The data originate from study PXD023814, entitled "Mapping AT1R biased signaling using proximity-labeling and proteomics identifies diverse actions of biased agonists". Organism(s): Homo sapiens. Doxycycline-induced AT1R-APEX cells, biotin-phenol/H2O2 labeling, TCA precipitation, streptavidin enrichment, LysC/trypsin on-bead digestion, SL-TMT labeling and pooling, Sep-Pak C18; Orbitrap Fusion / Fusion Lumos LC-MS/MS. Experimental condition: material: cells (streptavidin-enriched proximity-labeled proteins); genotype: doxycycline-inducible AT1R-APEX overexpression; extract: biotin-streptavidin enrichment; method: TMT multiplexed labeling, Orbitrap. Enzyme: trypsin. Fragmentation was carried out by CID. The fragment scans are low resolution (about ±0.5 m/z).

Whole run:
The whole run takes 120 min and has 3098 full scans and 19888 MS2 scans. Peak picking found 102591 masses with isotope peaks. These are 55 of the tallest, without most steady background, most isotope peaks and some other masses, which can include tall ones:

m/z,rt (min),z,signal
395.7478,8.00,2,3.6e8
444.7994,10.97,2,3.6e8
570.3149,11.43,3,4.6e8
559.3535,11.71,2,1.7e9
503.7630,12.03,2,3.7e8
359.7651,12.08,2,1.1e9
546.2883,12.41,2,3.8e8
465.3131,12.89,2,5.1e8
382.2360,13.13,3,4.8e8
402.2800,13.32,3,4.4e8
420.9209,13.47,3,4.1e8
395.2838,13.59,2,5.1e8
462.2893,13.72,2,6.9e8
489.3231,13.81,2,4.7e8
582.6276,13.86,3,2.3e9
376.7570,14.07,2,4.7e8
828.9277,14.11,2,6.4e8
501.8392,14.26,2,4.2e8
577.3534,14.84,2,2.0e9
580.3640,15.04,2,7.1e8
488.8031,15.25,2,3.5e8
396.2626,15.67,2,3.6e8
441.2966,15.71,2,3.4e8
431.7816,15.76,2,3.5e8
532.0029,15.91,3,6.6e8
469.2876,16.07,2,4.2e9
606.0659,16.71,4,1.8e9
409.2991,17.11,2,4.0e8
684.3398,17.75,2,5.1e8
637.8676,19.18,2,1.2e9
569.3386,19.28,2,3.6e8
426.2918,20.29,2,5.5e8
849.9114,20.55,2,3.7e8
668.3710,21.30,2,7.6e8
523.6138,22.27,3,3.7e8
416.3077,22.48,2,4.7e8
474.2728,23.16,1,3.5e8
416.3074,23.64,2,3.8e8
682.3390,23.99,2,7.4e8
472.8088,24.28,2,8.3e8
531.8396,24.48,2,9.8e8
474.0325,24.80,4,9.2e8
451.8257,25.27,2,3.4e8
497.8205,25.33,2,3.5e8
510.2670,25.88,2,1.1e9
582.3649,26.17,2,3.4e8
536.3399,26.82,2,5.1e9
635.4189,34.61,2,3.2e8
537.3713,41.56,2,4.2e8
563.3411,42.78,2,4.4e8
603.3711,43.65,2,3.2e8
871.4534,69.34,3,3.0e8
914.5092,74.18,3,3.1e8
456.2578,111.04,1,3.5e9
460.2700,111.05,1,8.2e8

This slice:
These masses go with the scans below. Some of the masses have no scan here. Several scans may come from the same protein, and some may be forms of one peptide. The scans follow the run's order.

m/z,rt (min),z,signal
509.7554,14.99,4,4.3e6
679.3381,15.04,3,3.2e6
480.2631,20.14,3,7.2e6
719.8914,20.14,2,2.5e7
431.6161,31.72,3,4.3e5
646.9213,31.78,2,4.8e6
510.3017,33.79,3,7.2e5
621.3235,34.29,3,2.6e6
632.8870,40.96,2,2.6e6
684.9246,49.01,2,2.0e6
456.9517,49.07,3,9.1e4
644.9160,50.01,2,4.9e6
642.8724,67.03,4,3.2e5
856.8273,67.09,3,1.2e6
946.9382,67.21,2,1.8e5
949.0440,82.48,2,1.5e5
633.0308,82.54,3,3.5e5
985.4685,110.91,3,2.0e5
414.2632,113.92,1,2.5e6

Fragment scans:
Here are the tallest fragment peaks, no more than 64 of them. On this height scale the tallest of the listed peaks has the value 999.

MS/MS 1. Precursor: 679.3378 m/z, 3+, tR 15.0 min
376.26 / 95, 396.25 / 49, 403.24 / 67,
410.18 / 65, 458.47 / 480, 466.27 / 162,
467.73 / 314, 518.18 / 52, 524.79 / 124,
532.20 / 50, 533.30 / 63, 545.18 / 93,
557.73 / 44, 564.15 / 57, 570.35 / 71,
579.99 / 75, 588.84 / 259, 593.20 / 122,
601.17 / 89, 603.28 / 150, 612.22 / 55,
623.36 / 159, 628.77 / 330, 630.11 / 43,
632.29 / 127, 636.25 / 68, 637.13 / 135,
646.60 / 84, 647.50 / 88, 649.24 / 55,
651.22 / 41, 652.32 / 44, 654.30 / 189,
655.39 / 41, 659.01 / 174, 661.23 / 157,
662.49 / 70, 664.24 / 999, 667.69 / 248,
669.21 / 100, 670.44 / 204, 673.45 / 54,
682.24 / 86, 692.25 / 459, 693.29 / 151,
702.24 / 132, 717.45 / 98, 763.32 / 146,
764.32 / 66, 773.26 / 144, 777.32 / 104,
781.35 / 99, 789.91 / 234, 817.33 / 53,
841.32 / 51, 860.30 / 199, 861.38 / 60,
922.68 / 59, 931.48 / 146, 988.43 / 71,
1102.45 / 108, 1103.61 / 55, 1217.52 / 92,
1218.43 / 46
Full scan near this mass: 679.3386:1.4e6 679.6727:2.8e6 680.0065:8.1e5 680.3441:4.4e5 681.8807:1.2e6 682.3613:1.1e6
Marked peaks: y3 = 403.24, b5 2+ = 410.18, b6 2+ = 467.73, b7 2+ = 524.79, y4 = 532.20, b3 = 545.18, b8 2+ = 588.84, y5 = 603.28, b9-H2O 2+ = 623.36, b9 2+ = 632.29, a4 = 654.30, b4-H2O = 664.24, b10 2+ = 667.69, b4 = 682.24, y6 = 702.24, b11 2+ = 717.45, y7 = 773.26, y14 2+ = 789.91, b13 2+ = 817.33, y8 = 860.30, y8 isotope = 861.38, b15 2+ = 931.48, y9 = 988.43, y10 = 1102.45, y10 isotope = 1103.61, y11 = 1217.52, y11 isotope = 1218.43
Candidate sequences:
1) [TMT6plex]-IDSHHDNQSAVAELDR	99%
From: Apoptosis-stimulating of p53 protein 2 (TP53BP2, Q13625)

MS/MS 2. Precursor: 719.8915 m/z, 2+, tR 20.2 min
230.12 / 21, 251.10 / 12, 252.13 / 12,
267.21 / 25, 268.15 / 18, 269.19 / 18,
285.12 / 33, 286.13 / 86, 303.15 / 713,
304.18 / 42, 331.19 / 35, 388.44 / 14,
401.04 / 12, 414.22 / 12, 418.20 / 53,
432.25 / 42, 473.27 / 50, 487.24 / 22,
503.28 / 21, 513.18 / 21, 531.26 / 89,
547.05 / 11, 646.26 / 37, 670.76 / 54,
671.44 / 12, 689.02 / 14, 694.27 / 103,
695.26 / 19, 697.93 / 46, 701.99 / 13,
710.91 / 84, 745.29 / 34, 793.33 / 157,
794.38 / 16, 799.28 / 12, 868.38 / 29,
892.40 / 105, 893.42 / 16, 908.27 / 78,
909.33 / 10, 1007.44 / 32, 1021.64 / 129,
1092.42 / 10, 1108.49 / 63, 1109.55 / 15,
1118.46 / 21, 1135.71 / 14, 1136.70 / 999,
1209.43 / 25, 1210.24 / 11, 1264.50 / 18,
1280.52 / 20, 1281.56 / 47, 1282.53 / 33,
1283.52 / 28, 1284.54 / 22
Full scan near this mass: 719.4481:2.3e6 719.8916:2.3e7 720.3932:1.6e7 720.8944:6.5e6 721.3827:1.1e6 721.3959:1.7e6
Marked peaks: y2-H2O = 285.12, y2-NH3 = 286.13, y2 or a1 = 303.15, b1 = 331.19, b2-H2O = 414.22, y3 = 418.20, b2 = 432.25, a3 = 503.28, b3-H2O = 513.18, b3 = 531.26, y5 = 646.26, b4 = 694.27, b4 isotope = 695.26, prec-H2O 2+ = 710.91, y6 = 745.29, b5 = 793.33, b5 isotope = 794.38, b6 = 892.40, b6 isotope = 893.42, y7 = 908.27, y7 isotope = 909.33, y8 = 1007.44, b7 = 1021.64, y9 = 1108.49, y9 isotope = 1109.55, b8-H2O = 1118.46, b8 = 1136.70
Candidate sequences:
1) [TMT6plex]-TTVYVVEDQR	99%
From: Cysteine-rich and transmembrane domain-containing protein 1 (CYSTM1, Q9H1C7)

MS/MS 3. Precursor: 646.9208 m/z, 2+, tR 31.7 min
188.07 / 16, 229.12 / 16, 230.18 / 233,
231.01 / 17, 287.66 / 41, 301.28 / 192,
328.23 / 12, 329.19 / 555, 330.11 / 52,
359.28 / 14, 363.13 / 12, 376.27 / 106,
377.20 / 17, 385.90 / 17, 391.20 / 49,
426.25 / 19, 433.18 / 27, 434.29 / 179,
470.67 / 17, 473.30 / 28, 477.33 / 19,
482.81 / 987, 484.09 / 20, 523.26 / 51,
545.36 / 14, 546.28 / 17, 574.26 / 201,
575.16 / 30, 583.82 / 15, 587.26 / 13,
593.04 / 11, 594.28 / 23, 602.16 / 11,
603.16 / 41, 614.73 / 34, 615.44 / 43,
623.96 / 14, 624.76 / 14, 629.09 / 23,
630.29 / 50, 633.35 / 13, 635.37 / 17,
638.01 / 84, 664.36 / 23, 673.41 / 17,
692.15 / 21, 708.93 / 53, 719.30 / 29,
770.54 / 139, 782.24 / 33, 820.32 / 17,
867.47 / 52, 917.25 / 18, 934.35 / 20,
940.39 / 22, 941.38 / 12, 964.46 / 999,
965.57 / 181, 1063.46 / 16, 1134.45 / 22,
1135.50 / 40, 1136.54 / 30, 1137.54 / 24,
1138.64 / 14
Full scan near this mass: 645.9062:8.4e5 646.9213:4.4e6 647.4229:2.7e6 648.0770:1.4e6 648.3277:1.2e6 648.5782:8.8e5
Marked peaks: a1 = 301.28, b1 = 329.19, y1 = 376.27, y1 isotope = 377.20, y6 2+ = 434.29, y7 2+ = 482.81, b3 = 523.26, y3 = 574.26, y3 isotope = 575.16, prec-H2O 2+ = 638.01, b5 = 719.30, y5 = 770.54, y6 = 867.47, y7 = 964.46, y7 isotope = 965.57
Candidate sequences:
1) [TMT6plex]-VPPPVPTK[TMT6plex]	99%
From: Apoptosis-stimulating of p53 protein 2 (TP53BP2, Q13625)

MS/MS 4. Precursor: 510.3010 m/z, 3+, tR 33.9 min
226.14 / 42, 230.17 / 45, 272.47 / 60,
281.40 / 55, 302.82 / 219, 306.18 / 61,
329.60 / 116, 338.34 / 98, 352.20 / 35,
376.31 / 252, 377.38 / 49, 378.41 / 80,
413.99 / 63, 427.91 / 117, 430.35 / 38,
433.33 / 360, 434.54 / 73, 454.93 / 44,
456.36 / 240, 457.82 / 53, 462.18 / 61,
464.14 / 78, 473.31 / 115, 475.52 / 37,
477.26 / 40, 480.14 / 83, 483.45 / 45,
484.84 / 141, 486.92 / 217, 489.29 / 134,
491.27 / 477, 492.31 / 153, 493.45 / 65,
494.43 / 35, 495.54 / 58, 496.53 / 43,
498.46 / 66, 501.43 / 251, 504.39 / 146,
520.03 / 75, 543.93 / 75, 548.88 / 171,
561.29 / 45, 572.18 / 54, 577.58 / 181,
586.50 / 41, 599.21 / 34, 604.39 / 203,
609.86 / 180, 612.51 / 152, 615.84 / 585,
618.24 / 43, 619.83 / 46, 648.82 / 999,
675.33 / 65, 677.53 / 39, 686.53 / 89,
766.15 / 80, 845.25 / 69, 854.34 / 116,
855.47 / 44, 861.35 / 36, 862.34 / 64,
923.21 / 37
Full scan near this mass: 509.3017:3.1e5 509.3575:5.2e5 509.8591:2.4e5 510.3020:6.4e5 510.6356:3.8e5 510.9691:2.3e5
Marked peaks: y5 2+ = 338.34, y1 = 376.31, b6 2+ = 427.91, y2 = 433.33, b7 2+ = 456.36, b2 = 464.14, y8 2+ or b8 2+ = 484.84, prec-H2O 3+ = 504.39, b9 2+ = 548.88, b10 2+ = 577.58, y5 = 675.33, b6 = 854.34, b6 isotope = 855.47
Candidate sequences:
1) [TMT6plex]-FSPPPVGGQGK[TMT6plex]	99%
From: Protein TANC2 (TANC2, Q9HCD6)

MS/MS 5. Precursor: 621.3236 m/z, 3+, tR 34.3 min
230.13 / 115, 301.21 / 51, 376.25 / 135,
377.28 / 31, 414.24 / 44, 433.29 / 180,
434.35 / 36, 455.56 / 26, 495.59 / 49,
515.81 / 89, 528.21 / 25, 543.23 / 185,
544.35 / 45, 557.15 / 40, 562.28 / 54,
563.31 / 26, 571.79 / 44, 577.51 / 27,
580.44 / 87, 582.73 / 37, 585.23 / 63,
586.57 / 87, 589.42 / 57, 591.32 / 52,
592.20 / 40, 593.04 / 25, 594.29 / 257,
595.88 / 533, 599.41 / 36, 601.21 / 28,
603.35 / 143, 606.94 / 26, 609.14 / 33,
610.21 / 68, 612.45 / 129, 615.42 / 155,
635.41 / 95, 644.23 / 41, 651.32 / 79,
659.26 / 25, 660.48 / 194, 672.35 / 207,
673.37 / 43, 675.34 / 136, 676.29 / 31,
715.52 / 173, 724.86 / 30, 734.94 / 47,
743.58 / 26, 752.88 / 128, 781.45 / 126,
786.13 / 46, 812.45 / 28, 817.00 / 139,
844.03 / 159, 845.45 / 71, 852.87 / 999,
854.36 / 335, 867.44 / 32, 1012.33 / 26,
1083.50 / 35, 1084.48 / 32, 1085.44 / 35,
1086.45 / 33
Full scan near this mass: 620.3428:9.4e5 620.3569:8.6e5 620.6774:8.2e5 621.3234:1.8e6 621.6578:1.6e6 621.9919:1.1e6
Marked peaks: no ion series assigned
Candidate sequences: no peptide assigned

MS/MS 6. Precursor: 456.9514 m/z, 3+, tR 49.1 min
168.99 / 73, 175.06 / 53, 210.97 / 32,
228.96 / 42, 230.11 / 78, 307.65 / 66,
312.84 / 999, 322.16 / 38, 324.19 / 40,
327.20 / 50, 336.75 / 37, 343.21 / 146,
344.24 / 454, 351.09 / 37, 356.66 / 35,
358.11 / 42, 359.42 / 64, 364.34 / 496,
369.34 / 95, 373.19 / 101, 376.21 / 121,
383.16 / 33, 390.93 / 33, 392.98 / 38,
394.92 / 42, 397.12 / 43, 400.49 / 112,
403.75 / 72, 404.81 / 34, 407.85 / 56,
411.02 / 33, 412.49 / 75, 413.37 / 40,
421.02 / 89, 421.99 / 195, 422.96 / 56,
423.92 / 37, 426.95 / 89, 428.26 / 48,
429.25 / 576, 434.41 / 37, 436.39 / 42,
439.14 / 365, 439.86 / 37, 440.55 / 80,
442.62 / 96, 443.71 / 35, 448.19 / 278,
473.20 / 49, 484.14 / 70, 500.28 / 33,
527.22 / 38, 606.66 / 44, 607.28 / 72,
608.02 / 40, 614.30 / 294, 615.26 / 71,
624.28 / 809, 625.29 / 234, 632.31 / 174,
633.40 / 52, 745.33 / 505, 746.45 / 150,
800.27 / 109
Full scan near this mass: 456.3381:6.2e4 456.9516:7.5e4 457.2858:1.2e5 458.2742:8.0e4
Marked peaks: y1 = 175.06, y6 2+ = 312.84, b5-H2O 2+ = 364.34, y7 2+ = 369.34, b5 2+ = 373.19, b6 2+ = 421.99, b7-H2O 2+ = 448.19, b4-H2O = 614.30, b4-H2O isotope = 615.26, y6 = 624.28, y6 isotope = 625.29, b4 = 632.31, b4 isotope = 633.40, b5 = 745.33, b5 isotope = 746.45
Candidate sequences:
1) [TMT6plex]-TTLSLPAPAIR	99%
From: Phospholipid phosphatase 3 (PLPP3, O14495)

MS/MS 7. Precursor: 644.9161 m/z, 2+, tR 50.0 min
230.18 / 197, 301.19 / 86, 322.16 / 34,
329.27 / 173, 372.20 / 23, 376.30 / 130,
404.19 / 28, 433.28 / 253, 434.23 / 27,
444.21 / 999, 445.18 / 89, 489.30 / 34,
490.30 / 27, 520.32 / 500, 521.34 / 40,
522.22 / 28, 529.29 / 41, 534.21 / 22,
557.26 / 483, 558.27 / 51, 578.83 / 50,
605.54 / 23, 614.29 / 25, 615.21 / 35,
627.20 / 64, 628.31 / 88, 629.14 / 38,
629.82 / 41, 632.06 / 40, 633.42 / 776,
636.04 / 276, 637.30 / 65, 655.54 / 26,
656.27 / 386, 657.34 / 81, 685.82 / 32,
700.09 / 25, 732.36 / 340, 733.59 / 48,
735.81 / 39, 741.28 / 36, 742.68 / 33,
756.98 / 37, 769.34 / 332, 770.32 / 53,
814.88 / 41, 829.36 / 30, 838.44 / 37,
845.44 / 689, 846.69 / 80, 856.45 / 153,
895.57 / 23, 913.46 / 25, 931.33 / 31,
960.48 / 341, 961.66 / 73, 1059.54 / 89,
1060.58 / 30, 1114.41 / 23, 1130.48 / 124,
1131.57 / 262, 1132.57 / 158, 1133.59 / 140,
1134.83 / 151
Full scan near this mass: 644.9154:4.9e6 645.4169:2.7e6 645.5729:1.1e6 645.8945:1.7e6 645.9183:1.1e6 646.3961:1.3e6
Marked peaks: a1 = 301.19, b1 = 329.27, y1 = 376.30, y2 = 433.28, y2 isotope = 434.23, b2 = 444.21, b2 isotope = 445.18, y3 = 520.32, y3 isotope = 521.34, a3 = 529.29, b3 = 557.26, b3 isotope = 558.27, a4 = 628.31, y4 = 633.42, prec-H2O 2+ = 636.04, b4 = 656.27, b4 isotope = 657.34, y5 = 732.36, b5 = 769.34, b5 isotope = 770.32, b6-H2O = 838.44, y6 = 845.44, b6 = 856.45, b7-H2O = 895.57, b7 = 913.46, y7 = 960.48, y7 isotope = 961.66
Candidate sequences:
1) [TMT6plex]-VDLVLSGK[TMT6plex]	99%
From: G protein-regulated inducer of neurite outgrowth 1 (GPRIN1, Q7Z2K8)

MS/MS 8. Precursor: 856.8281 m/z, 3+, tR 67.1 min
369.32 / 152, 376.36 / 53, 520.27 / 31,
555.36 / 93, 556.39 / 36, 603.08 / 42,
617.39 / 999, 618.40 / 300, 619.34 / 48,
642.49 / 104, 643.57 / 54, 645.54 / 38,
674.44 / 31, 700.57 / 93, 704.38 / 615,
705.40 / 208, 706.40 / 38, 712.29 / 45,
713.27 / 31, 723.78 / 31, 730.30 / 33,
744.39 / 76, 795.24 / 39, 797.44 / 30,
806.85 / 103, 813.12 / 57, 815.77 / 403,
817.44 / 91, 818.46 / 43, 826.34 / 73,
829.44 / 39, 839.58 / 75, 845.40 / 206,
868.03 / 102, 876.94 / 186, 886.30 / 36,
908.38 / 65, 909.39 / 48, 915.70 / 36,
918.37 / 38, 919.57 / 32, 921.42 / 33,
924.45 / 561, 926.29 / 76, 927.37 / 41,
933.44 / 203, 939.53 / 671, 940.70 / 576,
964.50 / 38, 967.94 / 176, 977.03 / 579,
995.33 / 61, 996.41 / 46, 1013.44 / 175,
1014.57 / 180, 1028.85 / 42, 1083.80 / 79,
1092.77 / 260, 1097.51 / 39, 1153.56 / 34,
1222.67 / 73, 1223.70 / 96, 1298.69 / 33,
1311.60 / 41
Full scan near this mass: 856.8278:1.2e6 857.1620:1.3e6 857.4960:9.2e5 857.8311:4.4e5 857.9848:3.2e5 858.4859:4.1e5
Marked peaks: y1 = 376.36, y3 = 520.27, b3 = 555.36, b3 isotope = 556.39, y4 = 617.39, y4 isotope = 618.40, b4 = 642.49, b4 isotope = 643.57, y10 2+ = 645.54, y5 = 704.38, y5 isotope = 705.40, y14-NH3 2+ or y14-H2O 2+ = 806.85, y14 2+ = 815.77, y6 = 817.44, y6 isotope = 818.46, b15 2+ = 876.94, y16 2+ = 915.70, b16-H2O 2+ = 924.45, b16 2+ = 933.44, b7 = 939.53, b17 2+ = 977.03, b10 = 1222.67
Candidate sequences:
1) [TMT6plex]-VLLSPSIPSVGQDQTLSPGSK[TMT6plex]	99%
From: Apoptosis-stimulating of p53 protein 2 (TP53BP2, Q13625)

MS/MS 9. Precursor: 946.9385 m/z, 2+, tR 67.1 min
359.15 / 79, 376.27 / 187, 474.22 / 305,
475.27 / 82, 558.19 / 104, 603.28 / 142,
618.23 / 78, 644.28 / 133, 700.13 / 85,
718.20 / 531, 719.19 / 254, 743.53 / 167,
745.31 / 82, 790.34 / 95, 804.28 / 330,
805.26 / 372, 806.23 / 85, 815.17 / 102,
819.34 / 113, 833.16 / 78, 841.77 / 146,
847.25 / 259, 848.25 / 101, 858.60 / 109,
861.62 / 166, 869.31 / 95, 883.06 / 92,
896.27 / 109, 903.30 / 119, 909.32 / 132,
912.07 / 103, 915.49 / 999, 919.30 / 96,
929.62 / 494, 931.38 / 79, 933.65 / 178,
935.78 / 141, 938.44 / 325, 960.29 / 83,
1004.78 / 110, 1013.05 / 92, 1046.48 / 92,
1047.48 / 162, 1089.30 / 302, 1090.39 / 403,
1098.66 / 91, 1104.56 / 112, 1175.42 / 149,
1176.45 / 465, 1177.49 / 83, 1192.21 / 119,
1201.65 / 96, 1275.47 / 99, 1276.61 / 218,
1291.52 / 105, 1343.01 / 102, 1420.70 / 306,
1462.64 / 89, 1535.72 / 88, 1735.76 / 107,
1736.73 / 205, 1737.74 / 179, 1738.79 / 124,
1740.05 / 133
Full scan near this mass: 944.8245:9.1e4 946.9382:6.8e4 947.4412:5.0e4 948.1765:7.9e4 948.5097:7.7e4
Marked peaks: b1 = 359.15, b2 = 474.22, b2 isotope = 475.27, b3 = 603.28, y4 = 618.23, b4-H2O = 700.13, b4 = 718.20, b4 isotope = 719.19, y5 = 804.28, a5 = 819.34, b5 = 847.25, b5 isotope = 848.25, b6 = 960.29, y7 = 1046.48, b7 = 1089.30, y8 = 1175.42, b8 = 1275.47
Candidate sequences:
1) [TMT6plex]-EDEDEIEWWWAR	99%
From: Apoptosis-stimulating of p53 protein 2 (TP53BP2, Q13625)

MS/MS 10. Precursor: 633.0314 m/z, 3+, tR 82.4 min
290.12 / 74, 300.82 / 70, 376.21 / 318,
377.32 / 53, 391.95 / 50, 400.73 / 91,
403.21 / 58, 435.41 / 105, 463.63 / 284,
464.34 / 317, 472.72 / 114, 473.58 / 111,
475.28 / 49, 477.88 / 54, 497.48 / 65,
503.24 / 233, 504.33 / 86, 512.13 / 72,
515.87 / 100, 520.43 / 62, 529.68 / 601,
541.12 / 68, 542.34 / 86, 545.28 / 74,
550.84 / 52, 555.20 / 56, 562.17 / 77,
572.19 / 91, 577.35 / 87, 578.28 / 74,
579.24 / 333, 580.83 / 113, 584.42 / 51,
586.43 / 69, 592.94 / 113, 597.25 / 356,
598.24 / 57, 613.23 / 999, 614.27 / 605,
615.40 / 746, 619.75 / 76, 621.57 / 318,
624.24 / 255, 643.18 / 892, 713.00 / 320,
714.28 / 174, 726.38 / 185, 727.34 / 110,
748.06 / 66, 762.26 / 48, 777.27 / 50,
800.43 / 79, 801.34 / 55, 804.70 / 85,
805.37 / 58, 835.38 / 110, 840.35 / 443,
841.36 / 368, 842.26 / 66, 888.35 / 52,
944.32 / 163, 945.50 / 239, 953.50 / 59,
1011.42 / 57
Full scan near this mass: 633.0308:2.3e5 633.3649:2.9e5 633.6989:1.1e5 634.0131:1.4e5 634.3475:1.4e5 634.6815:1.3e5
Marked peaks: y2 = 290.12, b6 2+ = 400.73, y3 = 403.21, b8-H2O 2+ = 463.63, b8 2+ = 472.72, a3 = 475.28, b3 = 503.24, b3 isotope = 504.33, b9 2+ = 529.68, a4 = 572.19, b10-H2O 2+ = 577.35, b10 2+ = 586.43, y11 2+ = 592.94, y5 = 613.23, b11 2+ = 643.18, y6 = 726.38, y6 isotope = 727.34, b13 2+ = 748.06, b6 = 800.43, b14 2+ = 804.70, y7 = 840.35, b8 = 944.32, y8 = 953.50
Candidate sequences:
1) [TMT6plex]-AMAPLSSGINLPLLDR	99%
From: Ephrin type-B receptor 2 (EPHB2, P29323)

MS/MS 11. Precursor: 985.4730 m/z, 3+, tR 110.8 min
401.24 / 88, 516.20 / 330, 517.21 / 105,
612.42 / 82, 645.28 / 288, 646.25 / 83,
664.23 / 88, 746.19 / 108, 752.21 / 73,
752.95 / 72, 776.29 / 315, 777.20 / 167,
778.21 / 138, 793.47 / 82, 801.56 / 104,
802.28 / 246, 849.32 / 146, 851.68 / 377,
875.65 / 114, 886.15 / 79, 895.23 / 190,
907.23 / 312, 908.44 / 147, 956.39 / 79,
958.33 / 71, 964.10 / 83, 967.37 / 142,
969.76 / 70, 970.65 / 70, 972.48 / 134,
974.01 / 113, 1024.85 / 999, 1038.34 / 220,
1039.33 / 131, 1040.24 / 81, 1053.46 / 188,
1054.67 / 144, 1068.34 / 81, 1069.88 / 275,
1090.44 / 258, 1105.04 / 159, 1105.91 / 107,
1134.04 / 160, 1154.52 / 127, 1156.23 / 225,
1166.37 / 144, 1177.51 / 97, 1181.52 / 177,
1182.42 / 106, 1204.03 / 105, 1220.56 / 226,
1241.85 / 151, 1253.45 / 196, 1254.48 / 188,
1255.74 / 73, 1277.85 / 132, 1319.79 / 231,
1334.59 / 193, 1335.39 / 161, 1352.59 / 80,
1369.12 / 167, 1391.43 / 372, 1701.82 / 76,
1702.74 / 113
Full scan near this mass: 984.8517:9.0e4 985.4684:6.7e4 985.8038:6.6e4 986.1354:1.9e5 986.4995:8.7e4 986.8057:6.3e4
Marked peaks: y3 = 401.24, y4 = 516.20, y4 isotope = 517.21, y5 = 645.28, b4 = 664.23, b12 2+ = 752.21, y6 = 776.29, y6 isotope = 777.20, b13 2+ = 802.28, b6 = 849.32, b14 2+ = 851.68, b15 2+ = 895.23, y7 = 907.23, y17 2+ or b17 2+ = 1024.85, y8 = 1038.34, y8 isotope = 1039.33, b8 = 1053.46, b18 2+ = 1090.44, b9 = 1154.52, y9 = 1166.37, y21 2+ = 1181.52, y10 = 1253.45, y10 isotope = 1254.48, b21 2+ = 1277.85, y11-H2O or b22 2+ = 1334.59, y11 = 1352.59, b14 = 1701.82
Candidate sequences:
1) [TMT6plex]-ESFANAGFTSFDVVSQMMMEDILR	99%
From: Ephrin type-B receptor 2 (EPHB2, P29323)

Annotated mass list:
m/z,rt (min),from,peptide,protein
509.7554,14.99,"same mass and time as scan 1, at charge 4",[TMT6plex]-IDSHHDNQSAVAELDR,TP53BP2
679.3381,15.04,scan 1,[TMT6plex]-IDSHHDNQSAVAELDR,TP53BP2
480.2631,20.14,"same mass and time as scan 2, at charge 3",[TMT6plex]-TTVYVVEDQR,CYSTM1
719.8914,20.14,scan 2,[TMT6plex]-TTVYVVEDQR,CYSTM1
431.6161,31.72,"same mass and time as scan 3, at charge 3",[TMT6plex]-VPPPVPTK[TMT6plex],TP53BP2
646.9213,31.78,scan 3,[TMT6plex]-VPPPVPTK[TMT6plex],TP53BP2
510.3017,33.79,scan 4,[TMT6plex]-FSPPPVGGQGK[TMT6plex],TANC2
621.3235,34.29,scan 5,unknown,-
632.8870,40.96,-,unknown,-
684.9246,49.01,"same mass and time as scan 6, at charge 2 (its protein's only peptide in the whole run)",[TMT6plex]-TTLSLPAPAIR,PLPP3 (rests on one peptide)
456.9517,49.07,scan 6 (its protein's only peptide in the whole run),[TMT6plex]-TTLSLPAPAIR,PLPP3 (rests on one peptide)
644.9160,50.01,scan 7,[TMT6plex]-VDLVLSGK[TMT6plex],GPRIN1
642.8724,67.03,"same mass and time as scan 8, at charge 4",[TMT6plex]-VLLSPSIPSVGQDQTLSPGSK[TMT6plex],TP53BP2
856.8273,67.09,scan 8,[TMT6plex]-VLLSPSIPSVGQDQTLSPGSK[TMT6plex],TP53BP2
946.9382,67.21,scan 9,[TMT6plex]-EDEDEIEWWWAR,TP53BP2
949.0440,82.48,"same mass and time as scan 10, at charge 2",[TMT6plex]-AMAPLSSGINLPLLDR,EPHB2
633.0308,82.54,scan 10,[TMT6plex]-AMAPLSSGINLPLLDR,EPHB2
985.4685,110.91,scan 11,[TMT6plex]-ESFANAGFTSFDVVSQMMMEDILR,EPHB2
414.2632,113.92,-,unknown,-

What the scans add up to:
- Scans 1, 3, 8 and 9: 4 peptides of Apoptosis-stimulating of p53 protein 2 (TP53BP2, Q13625). These scans cover residues 250-265, 498-505, 553-573 and 1090-1101 of its 1128 residues.
- Scans 10 and 11: 2 peptides of Ephrin type-B receptor 2 (EPHB2, P29323). These scans cover residues 892-907 and 932-955 of its 1055 residues.